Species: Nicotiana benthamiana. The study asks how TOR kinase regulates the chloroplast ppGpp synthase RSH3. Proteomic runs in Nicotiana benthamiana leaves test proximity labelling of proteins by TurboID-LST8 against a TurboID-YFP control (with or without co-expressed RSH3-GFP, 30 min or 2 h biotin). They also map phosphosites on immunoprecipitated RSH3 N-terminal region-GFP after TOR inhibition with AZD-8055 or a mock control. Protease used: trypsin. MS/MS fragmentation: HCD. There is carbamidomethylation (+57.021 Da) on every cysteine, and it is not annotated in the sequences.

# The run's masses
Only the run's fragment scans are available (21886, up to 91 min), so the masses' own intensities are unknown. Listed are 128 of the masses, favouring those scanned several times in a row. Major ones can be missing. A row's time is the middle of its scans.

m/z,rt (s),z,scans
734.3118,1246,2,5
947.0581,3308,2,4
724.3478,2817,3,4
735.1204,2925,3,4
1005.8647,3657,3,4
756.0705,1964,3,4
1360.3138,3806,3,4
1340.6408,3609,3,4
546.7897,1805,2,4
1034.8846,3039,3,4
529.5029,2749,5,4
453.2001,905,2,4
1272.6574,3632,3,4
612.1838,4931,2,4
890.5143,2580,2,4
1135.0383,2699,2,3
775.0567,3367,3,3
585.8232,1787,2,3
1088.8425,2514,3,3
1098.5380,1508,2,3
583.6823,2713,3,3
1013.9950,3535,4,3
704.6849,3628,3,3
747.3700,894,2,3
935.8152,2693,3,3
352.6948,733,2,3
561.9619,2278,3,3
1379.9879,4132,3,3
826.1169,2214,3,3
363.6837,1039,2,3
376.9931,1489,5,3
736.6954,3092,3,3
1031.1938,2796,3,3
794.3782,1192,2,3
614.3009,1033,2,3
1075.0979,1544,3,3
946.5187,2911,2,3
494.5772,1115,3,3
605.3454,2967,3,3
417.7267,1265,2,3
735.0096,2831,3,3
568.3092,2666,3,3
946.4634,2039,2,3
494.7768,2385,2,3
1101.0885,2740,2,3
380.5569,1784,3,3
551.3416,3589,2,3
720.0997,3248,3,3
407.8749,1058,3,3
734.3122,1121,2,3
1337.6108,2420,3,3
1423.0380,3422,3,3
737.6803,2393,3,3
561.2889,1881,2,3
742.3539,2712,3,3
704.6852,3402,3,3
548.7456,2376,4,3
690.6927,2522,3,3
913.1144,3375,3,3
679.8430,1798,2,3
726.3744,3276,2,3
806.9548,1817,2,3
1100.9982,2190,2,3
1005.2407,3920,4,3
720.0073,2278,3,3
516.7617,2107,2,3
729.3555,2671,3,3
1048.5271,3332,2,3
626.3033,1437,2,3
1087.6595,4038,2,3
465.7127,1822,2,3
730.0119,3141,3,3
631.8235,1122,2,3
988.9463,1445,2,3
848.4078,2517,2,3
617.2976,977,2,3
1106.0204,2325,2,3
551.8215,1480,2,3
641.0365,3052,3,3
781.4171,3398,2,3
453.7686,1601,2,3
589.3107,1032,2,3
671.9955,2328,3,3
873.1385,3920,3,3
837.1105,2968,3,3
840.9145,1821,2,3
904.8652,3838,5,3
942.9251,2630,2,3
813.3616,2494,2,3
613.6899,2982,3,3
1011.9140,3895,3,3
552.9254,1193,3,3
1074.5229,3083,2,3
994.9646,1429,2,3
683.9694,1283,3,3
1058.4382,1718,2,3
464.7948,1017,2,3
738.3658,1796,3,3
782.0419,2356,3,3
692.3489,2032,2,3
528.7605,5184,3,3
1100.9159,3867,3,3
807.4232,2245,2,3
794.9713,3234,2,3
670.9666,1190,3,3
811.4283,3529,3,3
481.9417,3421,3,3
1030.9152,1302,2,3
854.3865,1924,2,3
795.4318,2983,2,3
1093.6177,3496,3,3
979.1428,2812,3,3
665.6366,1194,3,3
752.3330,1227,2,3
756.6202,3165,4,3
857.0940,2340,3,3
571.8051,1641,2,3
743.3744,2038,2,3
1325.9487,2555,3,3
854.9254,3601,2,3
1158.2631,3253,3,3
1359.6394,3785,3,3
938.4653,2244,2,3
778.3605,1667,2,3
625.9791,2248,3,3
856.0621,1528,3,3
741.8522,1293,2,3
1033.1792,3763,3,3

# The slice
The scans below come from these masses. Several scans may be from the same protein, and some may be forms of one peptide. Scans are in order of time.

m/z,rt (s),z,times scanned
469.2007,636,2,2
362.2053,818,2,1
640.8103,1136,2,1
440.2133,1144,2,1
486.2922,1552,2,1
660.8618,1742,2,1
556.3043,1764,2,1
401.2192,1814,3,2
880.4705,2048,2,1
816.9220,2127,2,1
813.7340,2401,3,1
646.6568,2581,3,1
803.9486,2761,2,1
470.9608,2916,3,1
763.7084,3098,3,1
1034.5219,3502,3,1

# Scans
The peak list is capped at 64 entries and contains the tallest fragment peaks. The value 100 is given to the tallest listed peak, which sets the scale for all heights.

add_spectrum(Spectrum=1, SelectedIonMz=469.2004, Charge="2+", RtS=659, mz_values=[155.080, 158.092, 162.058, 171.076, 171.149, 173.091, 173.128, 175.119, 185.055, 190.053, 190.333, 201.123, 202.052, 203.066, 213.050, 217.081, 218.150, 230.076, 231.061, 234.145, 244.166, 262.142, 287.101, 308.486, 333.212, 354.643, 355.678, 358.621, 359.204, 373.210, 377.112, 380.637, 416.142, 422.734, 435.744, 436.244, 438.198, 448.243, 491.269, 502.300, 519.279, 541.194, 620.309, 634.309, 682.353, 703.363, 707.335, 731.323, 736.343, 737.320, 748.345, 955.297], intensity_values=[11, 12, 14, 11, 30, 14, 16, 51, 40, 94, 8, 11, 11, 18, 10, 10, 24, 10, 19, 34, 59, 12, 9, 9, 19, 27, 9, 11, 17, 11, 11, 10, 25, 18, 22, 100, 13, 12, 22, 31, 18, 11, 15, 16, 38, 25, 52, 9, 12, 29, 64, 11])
Assigned peaks:
ion	m/z
y2 +SK	234.145
y3 +V	333.212
y4 +D	448.243
y5 +A	519.279
y6 +D	634.309
y7 +N	748.345
b1 +[+42.0106]-M[+15.9949]	190.053
y7-NH3	731.323
a1	162.058
NDAD internal	416.142
Peptide candidates:
1. [+42.0106]-M[+15.9949]NDADVSK (firm, 99%)
Source protein: V-type proton ATPase subunit E-like (LOC104228646, A0A1U7WHK4, Nicotiana sylvestris)

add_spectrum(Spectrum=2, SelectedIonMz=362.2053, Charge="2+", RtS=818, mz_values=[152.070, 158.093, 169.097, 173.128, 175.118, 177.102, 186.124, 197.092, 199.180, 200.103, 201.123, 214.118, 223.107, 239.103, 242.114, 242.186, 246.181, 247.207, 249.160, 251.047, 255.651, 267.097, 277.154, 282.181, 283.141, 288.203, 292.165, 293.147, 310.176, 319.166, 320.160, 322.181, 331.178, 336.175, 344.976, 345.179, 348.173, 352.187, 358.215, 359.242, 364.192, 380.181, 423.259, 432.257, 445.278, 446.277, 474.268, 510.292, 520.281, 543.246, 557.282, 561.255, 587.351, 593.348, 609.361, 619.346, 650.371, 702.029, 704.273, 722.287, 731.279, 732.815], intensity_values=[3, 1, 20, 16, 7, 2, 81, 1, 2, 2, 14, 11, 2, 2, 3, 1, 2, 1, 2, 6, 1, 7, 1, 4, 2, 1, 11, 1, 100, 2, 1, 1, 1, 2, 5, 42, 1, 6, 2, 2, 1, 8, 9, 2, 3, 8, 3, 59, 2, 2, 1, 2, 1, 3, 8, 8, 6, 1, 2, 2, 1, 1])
Assigned peaks: none made
Peptide candidates: no confident match

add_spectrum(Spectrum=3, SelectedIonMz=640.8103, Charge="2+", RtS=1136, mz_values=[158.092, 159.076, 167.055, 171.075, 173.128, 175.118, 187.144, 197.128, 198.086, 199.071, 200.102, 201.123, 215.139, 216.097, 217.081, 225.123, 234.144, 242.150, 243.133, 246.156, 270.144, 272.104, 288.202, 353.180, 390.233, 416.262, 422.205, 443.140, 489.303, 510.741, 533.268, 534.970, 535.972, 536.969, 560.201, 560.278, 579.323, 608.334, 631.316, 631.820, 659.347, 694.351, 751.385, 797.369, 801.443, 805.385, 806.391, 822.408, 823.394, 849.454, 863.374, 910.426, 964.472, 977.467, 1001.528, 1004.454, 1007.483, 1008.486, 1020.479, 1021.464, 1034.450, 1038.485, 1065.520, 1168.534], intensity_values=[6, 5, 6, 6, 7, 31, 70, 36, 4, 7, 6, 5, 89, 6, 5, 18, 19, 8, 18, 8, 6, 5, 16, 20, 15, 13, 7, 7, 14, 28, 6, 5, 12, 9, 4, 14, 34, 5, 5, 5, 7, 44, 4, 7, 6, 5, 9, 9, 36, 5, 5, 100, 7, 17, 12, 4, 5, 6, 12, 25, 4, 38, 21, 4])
Assigned peaks:
ion	m/z
y1 +R	175.118
y2 +I	288.202
y3 +Q	416.262
y4 +Y	579.323
y5 +D	694.351
y6 +E	823.394
y7 +S	910.426
y8 +Q	1038.485
b2 +EI	243.133
y1-NH3	158.092
y6-H2O	805.385
y8-H2O	1020.479
y8-NH3	1021.464
y8-H2O++	510.741
b2-H2O	225.123
b3-H2O	353.180
a2	215.139
QS-H2O internal	198.086
SE-H2O internal	199.071
QS internal	216.097
SE internal	217.081
IQ internal	242.150
Peptide candidates:
1. EIQSEDYQIR (firm, 99%)
Source protein: Outer envelope protein 64, chloroplastic (LOC104229767, A0A1U7X2S2, Nicotiana sylvestris)
Another precursor seems to contribute: TLTDNM[+15.9949]VVGVSK, 2+, precursor 640.33. Ions: y2 234.144, y4 390.233, y5 489.303, y8 849.454, y9 964.472, y10 1065.520

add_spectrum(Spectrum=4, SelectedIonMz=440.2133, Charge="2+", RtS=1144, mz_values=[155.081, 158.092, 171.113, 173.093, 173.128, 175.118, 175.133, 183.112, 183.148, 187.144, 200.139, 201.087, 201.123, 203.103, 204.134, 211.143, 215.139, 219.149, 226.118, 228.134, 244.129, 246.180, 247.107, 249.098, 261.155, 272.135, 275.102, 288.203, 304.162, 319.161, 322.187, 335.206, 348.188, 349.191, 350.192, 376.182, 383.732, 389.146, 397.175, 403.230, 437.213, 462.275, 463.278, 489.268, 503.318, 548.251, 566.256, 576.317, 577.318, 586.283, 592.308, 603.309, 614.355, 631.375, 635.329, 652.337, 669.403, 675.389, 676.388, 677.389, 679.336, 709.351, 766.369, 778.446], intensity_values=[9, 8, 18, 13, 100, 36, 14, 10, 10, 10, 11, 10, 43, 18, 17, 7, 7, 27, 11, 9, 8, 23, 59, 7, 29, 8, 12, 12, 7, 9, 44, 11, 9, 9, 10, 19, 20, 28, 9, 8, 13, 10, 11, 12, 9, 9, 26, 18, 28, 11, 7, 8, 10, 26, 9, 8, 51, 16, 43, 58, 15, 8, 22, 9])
Assigned peaks:
ion	m/z
y1 +R	175.118
y2 +F	322.187
y3 +D	437.213
y4 +E	566.256
y5 +L	679.336
b2 +EA	201.087
y1-NH3	158.092
y4-H2O	548.251
a2	173.093
Peptide candidates:
1. EALEDFR (tentative, 45%)
2. EAIEDFR (tentative, 45%)
Source protein: Outer envelope protein 64, chloroplastic (LOC104229767, A0A1U7X2S2, Nicotiana sylvestris)

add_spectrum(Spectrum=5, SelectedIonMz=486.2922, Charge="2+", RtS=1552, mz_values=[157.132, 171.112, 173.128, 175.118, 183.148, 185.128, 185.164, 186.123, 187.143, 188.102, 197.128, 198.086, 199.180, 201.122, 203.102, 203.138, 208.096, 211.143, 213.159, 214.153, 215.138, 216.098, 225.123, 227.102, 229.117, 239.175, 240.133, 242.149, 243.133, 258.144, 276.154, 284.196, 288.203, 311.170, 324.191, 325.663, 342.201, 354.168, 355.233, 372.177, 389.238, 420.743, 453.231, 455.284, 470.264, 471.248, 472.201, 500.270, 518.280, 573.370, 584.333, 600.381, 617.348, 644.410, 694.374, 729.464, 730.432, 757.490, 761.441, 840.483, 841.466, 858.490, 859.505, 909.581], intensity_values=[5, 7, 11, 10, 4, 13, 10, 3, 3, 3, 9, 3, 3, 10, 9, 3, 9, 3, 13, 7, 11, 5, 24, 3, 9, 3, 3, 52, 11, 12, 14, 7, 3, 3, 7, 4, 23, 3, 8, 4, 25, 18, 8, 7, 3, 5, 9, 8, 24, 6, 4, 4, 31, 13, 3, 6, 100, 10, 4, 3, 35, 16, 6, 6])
Assigned peaks:
ion	m/z
y2 +EK	276.154
y3 +L	389.238
y4 +E	518.280
y5 +V	617.348
y6 +L	730.432
y7 +Q	858.490
b2 +LQ	242.149
b3 +L	355.233
y2-H2O	258.144
y4-H2O	500.270
y7-H2O	840.483
y7-NH3	841.466
y7-H2O++	420.743
b2-NH3	225.123
a2	214.153
LV-CO internal	185.164
VE-CO internal	201.122
LV internal	213.159
EL-CO internal	215.138
VE internal	229.117
EL internal	243.133
LVE-H2O internal	324.191
LVE internal	342.201
ELE internal	372.177
LVEL internal	455.284
Peptide candidates:
1. LQLVELEK (firm, 99%)
Source protein: V-type proton ATPase subunit E-like (LOC104228646, A0A1U7WHK4, Nicotiana sylvestris)

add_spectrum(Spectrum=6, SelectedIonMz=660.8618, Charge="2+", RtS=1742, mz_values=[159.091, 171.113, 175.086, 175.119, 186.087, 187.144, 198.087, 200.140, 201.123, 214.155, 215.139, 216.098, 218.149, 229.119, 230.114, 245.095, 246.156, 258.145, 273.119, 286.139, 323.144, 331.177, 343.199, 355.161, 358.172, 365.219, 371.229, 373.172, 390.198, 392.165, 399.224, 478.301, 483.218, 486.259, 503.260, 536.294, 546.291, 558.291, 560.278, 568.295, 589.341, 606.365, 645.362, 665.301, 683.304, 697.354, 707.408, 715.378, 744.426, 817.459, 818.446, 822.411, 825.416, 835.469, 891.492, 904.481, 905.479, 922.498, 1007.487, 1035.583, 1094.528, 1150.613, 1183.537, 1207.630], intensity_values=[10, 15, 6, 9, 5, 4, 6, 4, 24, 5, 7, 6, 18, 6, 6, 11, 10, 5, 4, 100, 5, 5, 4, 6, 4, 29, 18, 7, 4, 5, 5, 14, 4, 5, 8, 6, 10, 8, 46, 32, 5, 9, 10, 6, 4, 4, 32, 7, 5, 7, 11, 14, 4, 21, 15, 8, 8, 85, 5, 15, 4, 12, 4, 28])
Assigned peaks:
ion	m/z
y2 +AK	218.149
y3 +F	365.219
y4 +I	478.301
y5 +Q	606.365
y6 +T	707.408
y7 +Q	835.469
y8 +S	922.498
y9 +L	1035.583
y10 +D	1150.613
y11 +G	1207.630
b2 +LG	171.113
b3 +D	286.139
b4 +L	399.224
b5 +S	486.259
y2-H2O	200.140
y2-NH3	201.123
y7-H2O	817.459
y7-NH3	818.446
y8-H2O	904.481
y8-NH3	905.479
b7-H2O	697.354
b8-H2O	825.416
a3	258.145
a4	371.229
SQ-H2O internal	198.087
SQ internal	216.098
DL internal	229.119
QT internal	230.114
TQI internal	343.199
QTQ internal	358.172
GDLS internal	373.172
Peptide candidates:
1. LGDLSQTQIFAK (firm, 99%)
Source protein: Pyruvate kinase (LOC104216056, A0A1U7VR12, Nicotiana sylvestris)

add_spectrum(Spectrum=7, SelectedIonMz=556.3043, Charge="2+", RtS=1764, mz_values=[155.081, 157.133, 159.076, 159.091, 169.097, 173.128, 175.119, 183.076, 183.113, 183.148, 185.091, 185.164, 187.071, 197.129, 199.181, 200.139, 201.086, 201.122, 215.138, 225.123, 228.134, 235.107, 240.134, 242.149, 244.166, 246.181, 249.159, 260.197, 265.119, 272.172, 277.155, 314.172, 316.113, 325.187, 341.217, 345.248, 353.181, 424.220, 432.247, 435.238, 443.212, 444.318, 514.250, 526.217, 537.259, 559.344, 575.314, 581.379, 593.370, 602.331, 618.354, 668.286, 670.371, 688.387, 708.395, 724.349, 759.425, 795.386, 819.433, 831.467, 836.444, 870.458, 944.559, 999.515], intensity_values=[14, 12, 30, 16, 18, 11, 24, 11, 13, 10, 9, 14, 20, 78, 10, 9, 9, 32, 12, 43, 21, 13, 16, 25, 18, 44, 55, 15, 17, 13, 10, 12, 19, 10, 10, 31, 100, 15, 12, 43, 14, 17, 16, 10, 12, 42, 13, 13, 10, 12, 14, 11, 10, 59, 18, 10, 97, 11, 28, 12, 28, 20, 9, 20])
Assigned peaks:
ion	m/z
y2 +VK	246.181
y3 +V	345.248
y4 +V	444.318
y5 +D	559.344
y6 +E	688.387
y7 +A	759.425
b2 +[-17.0265]-QL	225.123
b3 +Q	353.181
b4 +A	424.220
b6 +ED	668.286
y6-H2O	670.371
y8-NH3	870.458
y8-H2O++	435.238
a2	197.129
a3	325.187
AE-H2O internal	183.076
AE internal	201.086
LQ internal	242.149
DVV internal	314.172
AED internal	316.113
EDVV internal	443.212
Peptide candidates:
1. [-17.0265]-QLQAEDVVVK (firm, 99%)
Source protein: Small ribosomal subunit protein bS1c (LOC104248747, A0A1U7YJQ4, Nicotiana sylvestris)

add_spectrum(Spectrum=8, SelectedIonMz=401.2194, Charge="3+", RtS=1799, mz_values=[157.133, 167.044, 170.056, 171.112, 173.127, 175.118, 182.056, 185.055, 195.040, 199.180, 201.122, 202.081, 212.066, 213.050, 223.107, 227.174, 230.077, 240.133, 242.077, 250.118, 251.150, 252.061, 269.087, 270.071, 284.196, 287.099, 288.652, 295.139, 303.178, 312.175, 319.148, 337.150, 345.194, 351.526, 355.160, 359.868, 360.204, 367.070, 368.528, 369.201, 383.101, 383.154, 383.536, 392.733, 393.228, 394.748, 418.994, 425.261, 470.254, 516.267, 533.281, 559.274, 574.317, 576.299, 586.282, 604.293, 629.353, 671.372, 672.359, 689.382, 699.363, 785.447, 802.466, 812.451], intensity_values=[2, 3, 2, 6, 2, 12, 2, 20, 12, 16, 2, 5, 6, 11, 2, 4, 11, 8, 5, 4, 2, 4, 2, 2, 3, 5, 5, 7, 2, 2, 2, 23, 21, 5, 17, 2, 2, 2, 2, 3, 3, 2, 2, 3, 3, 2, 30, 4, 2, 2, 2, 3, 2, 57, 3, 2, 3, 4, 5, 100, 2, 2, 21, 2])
Assigned peaks: none made
Peptide candidates: unknown

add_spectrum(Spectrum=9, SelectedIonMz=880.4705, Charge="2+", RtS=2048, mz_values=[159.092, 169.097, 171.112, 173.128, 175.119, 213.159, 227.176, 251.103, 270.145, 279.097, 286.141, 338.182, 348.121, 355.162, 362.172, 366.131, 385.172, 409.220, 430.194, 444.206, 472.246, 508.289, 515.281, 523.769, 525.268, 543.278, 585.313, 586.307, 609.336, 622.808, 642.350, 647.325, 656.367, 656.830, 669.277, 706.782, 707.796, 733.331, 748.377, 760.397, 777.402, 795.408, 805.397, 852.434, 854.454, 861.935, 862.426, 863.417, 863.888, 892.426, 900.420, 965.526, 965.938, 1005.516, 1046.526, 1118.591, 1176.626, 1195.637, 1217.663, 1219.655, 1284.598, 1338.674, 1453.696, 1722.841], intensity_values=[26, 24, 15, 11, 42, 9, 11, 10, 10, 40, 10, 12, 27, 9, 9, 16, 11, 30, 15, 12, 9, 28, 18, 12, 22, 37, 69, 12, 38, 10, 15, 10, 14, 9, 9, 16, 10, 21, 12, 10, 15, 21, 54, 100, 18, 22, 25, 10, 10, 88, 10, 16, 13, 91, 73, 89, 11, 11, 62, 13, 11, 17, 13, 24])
Assigned peaks:
ion	m/z
y1 +R	175.119
y5	585.313
y6 +Y	748.377
y7 +G	805.397
y8 +S	892.426
y9 +L	1005.516
y10 +I	1118.591
y11 +V	1217.663
y11++	609.336
y15++	795.408
b2 +VA	171.112
b5 +SDG	430.194
b6 +L	543.278
b7 +V	642.350
b4-H2O	355.162
b6-H2O	525.268
a6	515.281
LV internal	213.159
IL internal	227.176
DGL internal	286.141
Peptide candidates:
1. VASDGLVILSGYPGQQR (firm, 99%)
Source protein: Uncharacterized protein At3g49720-like isoform X1 (LOC104236044, A0A1U7XNX4, Nicotiana sylvestris)

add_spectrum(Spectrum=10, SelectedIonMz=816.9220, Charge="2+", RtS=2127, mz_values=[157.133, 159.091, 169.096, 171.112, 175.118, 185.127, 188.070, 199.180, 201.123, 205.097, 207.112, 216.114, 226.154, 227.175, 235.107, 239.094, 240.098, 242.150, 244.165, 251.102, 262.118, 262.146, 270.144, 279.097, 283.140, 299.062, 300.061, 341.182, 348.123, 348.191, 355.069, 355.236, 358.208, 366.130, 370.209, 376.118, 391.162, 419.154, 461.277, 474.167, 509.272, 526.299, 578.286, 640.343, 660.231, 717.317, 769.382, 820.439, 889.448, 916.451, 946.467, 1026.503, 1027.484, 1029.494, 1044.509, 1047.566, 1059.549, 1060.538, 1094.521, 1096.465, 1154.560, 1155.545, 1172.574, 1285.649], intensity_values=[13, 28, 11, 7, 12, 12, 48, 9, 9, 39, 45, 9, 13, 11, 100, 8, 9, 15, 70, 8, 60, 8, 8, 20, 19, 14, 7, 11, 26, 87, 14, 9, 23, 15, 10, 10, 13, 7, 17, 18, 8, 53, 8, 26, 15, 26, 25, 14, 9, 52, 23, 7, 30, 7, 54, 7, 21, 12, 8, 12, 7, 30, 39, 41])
Assigned peaks:
ion	m/z
y2 +PK	244.165
y3 +N	358.208
y5 +PA	526.299
y6 +N	640.343
y7 +E	769.382
y8 +F	916.451
y9 +Q	1044.509
y10 +Q	1172.574
y11 +L	1285.649
b2 +SF	235.107
b3 +I	348.191
b4 +L	461.277
y2-H2O	226.154
y3-NH3	341.182
y5-NH3	509.272
y9-H2O	1026.503
y9-NH3	1027.484
y10-H2O	1154.560
y10-NH3	1155.545
a2	207.112
PA internal	169.096
IL-CO internal	199.180
IL internal	227.175
LQ internal	242.150
NPA internal	283.140
ILQ internal	355.236
LQQ internal	370.209
FEN internal	391.162
Peptide candidates:
1. SFILQQFENPANPK (firm, 99%)
Source protein: Cysteine synthase (LOC104232801, A0A1U7X0M4, Nicotiana sylvestris)

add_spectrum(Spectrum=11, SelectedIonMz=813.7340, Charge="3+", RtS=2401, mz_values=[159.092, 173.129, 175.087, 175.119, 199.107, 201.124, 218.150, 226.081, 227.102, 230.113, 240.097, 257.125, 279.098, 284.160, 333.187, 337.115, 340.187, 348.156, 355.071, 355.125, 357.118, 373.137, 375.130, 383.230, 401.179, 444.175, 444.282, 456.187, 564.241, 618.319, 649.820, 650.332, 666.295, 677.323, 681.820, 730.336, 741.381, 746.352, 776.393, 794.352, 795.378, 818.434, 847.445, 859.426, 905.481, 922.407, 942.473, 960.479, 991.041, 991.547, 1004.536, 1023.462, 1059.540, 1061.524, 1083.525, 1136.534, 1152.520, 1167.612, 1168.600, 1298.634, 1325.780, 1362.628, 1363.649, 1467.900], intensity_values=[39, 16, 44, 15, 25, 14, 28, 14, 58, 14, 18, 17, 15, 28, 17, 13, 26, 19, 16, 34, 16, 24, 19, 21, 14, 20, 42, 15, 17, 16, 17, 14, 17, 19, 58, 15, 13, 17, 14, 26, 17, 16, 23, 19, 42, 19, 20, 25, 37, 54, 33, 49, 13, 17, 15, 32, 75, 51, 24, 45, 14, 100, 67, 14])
Assigned peaks:
ion	m/z
y2 +AK	218.150
y5 +M[+15.9949]WD	666.295
y6 +Q	794.352
y7 +Q	922.407
y8 +T	1023.462
y9 +L	1136.534
y11 +PE	1362.628
y11++	681.820
b4	401.179
b5 +Y	564.241
b6 +I	677.323
y2-NH3	201.124
y11-CH4SO	1298.634
y11-CH4SO++	649.820
b7-H2O	746.352
b8-H2O	859.426
b9-H2O	960.479
b10-H2O	1059.540
PEL internal	340.187
imm W	159.092
Peptide candidates:
1. GSQQYISLTVPELTQQM[+15.9949]WDAK (firm, 99%)
Source protein: a variant or close relative of Tubulin beta chain (LOC104220410, A0A1U7VT94, Nicotiana sylvestris)

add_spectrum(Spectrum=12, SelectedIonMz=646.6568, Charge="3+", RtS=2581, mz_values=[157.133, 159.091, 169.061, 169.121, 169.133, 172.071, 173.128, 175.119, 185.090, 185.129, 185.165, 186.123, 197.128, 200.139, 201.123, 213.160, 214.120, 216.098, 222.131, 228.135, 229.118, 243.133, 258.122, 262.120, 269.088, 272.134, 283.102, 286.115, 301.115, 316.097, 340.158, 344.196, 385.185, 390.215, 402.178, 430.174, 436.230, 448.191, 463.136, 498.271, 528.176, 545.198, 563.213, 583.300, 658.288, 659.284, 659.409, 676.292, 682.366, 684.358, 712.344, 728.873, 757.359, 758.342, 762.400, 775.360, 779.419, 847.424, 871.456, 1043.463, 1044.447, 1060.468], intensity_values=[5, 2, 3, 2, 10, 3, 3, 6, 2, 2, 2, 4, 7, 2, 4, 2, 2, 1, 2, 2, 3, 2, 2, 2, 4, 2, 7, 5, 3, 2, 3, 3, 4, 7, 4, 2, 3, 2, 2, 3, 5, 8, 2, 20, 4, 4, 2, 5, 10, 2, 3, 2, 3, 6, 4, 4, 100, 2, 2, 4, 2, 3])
Assigned peaks:
ion	m/z
y1 +R	175.119
y3 +FN	436.230
y4 +F	583.300
y5 +V	682.366
y6 +P	779.419
y6++	390.215
b3 +EGN	301.115
b5 +FD	563.213
b6 +L	676.292
b7 +V	775.360
b10 +GNN	1060.468
y2-NH3	272.134
y6-NH3	762.400
b2-H2O	169.061
b3-H2O	283.102
b4-H2O	430.174
b5-H2O	545.198
b6-H2O	658.288
b7-H2O	757.359
b7-NH3	758.342
VP-CO internal	169.133
GN internal	172.071
LV-CO internal	185.165
NV-CO internal	186.123
VP internal	197.128
DL-CO internal	201.123
LV internal	213.160
NV internal	214.120
DL internal	229.118
NF internal	262.120
GNN internal	286.115
PVF internal	344.196
VGNN internal	385.185
Peptide candidates:
1. EGNFDLVGNNVPVFFNR (firm, 99%)
Source protein: Catalase isozyme 1 (CAT-1, P49319, Nicotiana tabacum)

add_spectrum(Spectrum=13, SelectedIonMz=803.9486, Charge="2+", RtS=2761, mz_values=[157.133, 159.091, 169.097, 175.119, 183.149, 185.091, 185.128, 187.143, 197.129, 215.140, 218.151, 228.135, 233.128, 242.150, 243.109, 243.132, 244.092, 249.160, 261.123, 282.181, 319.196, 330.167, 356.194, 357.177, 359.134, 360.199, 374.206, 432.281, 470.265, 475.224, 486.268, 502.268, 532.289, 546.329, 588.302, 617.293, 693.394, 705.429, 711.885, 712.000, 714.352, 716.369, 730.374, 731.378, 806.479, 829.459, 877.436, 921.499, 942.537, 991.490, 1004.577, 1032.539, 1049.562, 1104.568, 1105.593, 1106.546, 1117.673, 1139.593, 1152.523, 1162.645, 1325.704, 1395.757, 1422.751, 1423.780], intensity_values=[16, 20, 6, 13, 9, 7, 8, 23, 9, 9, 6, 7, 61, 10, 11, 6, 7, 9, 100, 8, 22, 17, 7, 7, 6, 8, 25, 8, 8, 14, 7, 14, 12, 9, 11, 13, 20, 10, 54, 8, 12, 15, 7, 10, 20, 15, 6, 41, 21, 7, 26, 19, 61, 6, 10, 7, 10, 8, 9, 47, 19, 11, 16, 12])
Assigned peaks:
ion	m/z
y2 +AK	218.151
y3 +T	319.196
y4 +I	432.281
y5 +N	546.329
y6 +F	693.394
y7 +I	806.479
y8 +D	921.499
y9 +Q	1049.562
y10 +I	1162.645
y11 +Y	1325.704
y12 +P	1422.751
y12++	711.885
b2 +LA	185.128
b3 +P	282.181
y9-NH3	1032.539
a2	157.133
IQD internal	357.177
PYI internal	374.206
PYIQ internal	502.268
PYIQD internal	617.293
PYIQDI internal	730.374
Peptide candidates:
1. LAPYIQDIFNITAK (firm, 99%)
Source protein: Importin subunit beta-1-like (LOC104232625, A0A1U7X3B9, Nicotiana sylvestris)

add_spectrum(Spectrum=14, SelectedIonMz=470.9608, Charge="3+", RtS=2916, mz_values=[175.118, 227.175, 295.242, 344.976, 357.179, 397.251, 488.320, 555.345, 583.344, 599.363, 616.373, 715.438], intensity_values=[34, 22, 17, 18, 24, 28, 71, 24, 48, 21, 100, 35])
Assigned peaks:
ion	m/z
y1 +R	175.118
y4 +SLL	488.320
y5 +Q	616.373
y6 +V	715.438
b2 +LL	227.175
b5 +QDL	583.344
a5	555.345
Peptide candidates:
1. LLQDLIVQSLLR (firm, 99%)
Source protein: V-type proton ATPase subunit E-like (LOC104228646, A0A1U7WHK4, Nicotiana sylvestris)

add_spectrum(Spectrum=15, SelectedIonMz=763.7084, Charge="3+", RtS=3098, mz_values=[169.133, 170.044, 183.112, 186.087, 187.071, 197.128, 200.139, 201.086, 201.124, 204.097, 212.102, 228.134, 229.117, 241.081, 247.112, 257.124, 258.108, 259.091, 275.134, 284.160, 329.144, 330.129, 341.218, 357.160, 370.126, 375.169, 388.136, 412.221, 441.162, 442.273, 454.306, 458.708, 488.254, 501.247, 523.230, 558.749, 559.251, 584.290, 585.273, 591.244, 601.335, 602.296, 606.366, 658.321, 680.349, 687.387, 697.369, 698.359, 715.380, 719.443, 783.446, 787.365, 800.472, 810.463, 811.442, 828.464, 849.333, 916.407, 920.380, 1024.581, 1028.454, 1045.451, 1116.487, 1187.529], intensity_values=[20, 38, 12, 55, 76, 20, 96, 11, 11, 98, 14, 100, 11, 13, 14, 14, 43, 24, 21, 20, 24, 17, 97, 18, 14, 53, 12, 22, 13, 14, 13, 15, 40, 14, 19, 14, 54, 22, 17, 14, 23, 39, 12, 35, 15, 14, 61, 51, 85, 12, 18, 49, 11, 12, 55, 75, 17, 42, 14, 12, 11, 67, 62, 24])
Assigned peaks:
ion	m/z
y2 +NA	204.097
y3 +A	275.134
b2 +NL	228.134
b3 +I	341.218
b4 +C	501.247
b5 +T	602.296
b6 +L	715.380
b7 +L	828.464
b9 +PV	1024.581
y2-H2O	186.087
y2-NH3	187.071
y3-H2O	257.124
y3-NH3	258.108
y4-NH3	329.144
b5-H2O	584.290
b5-NH3	585.273
b6-H2O	697.369
b6-NH3	698.359
b7-NH3	811.442
a2	200.139
a6	687.387
a7	800.472
PV-CO internal	169.133
PV internal	197.128
EA internal	201.086
VE-CO internal	201.124
VE internal	229.117
EE-H2O internal	241.081
M[+15.9949]V internal	247.112
EE internal	259.091
PVS internal	284.160
EEA internal	330.129
ICT-H2O internal	357.160
EEE-H2O internal	370.126
ICT internal	375.169
EEE internal	388.136
PVSQ internal	412.221
LICT internal	488.254
PVSQM[+15.9949] internal	559.251
PVSQM[+15.9949]V internal	658.321
Peptide candidates:
1. NLICTLLPVSQM[+15.9949]VEEEAAANA (good, 90%)
Source protein: Glycine cleavage system P protein (LOC107783010, A0A1S3Z4R3, Nicotiana tabacum)

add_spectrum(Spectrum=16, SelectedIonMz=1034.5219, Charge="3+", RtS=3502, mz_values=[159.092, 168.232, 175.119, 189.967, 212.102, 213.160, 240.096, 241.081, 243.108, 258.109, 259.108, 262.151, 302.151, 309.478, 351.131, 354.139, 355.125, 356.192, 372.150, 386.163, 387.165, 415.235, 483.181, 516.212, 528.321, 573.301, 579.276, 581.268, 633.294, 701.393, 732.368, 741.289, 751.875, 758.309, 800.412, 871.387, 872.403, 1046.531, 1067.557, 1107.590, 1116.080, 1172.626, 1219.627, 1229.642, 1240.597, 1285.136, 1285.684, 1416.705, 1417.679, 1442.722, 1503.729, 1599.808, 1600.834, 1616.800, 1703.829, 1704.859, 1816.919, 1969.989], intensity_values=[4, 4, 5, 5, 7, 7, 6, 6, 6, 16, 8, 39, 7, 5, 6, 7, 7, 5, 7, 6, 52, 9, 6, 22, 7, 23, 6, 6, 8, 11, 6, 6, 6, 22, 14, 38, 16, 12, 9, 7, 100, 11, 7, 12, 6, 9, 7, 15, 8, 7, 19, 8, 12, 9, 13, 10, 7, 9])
Assigned peaks:
ion	m/z
y1 +R	175.119
y2 +S	262.151
y5 +PVD	573.301
y6 +K	701.393
y9 +SEE	1046.531
y13	1416.705
y14 +S	1503.729
y15 +L	1616.800
y16 +S	1703.829
y17 +L	1816.919
y20++ +GFL	1067.557
y21++ +P	1116.080
y22++ +L	1172.626
y23++ +N	1229.642
b2 +[-17.0265]-QF	259.108
b3 +Q	387.165
b4 +E	516.212
b6 +QN	758.309
b7 +L	871.387
y15-NH3	1599.808
y15-NH3++	800.412
y21-NH3++	1107.590
y24-NH3++	1285.136
b6-NH3	741.289
QE-H2O internal	240.096
QN internal	243.108
QE internal	258.109
PGF internal	302.151
EQN-H2O internal	354.139
QNL internal	356.192
EQN internal	372.150
QEQ internal	386.163
LPGF internal	415.235
PGFLL internal	528.321
Peptide candidates:
1. [-17.0265]-QFQEQNLPGFLLSLSGELASEEKPVDSR (firm, 99%)
Source protein: Importin subunit beta-1-like (LOC104232625, A0A1U7X3B9, Nicotiana sylvestris)

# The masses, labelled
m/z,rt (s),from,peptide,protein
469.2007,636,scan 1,[+42.0106]-M[+15.9949]NDADVSK,V-type proton ATPase subunit E-like (A0A1U7WHK4)
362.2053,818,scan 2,unknown,-
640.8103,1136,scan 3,EIQSEDYQIR,"Outer envelope protein 64, chloroplastic (A0A1U7X2S2)"
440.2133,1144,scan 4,EALEDFR (I or L uncertain),"Outer envelope protein 64, chloroplastic (A0A1U7X2S2)"
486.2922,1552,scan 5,LQLVELEK,V-type proton ATPase subunit E-like (A0A1U7WHK4)
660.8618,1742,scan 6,LGDLSQTQIFAK,Pyruvate kinase (A0A1U7VR12)
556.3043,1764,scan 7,[-17.0265]-QLQAEDVVVK,Small ribosomal subunit protein bS1c (A0A1U7YJQ4)
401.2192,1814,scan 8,unknown,-
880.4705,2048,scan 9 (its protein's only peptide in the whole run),VASDGLVILSGYPGQQR,Uncharacterized protein At3g49720-like isoform X1 (A0A1U7XNX4) (rests on one peptide)
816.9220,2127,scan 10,SFILQQFENPANPK,Cysteine synthase (A0A1U7X0M4)
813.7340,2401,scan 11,GSQQYISLTVPELTQQM[+15.9949]WDAK,a variant or close relative of Tubulin beta chain (A0A1U7VT94)
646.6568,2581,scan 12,EGNFDLVGNNVPVFFNR,CAT-1
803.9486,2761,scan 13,LAPYIQDIFNITAK,Importin subunit beta-1-like (A0A1U7X3B9)
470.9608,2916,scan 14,LLQDLIVQSLLR,V-type proton ATPase subunit E-like (A0A1U7WHK4)
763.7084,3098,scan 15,NLICTLLPVSQM[+15.9949]VEEEAAANA,Glycine cleavage system P protein (A0A1S3Z4R3)
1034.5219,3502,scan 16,[-17.0265]-QFQEQNLPGFLLSLSGELASEEKPVDSR,Importin subunit beta-1-like (A0A1U7X3B9)

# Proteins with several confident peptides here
- Scans 1, 5 and 14: 3 peptides of V-type proton ATPase subunit E-like (LOC104228646, A0A1U7WHK4, Nicotiana sylvestris). These scans cover residues 1-8, 41-48 and 113-124 of its 229 residues.
- Scans 3 and 4: 2 peptides of Outer envelope protein 64, chloroplastic (LOC104229767, A0A1U7X2S2, Nicotiana sylvestris). These scans cover residues 323-332 and 494-500 of its 524 residues.
- Scans 13 and 16: 2 peptides of Importin subunit beta-1-like (LOC104232625, A0A1U7X3B9, Nicotiana sylvestris). These scans cover residues 29-56 and 254-267 of its 871 residues.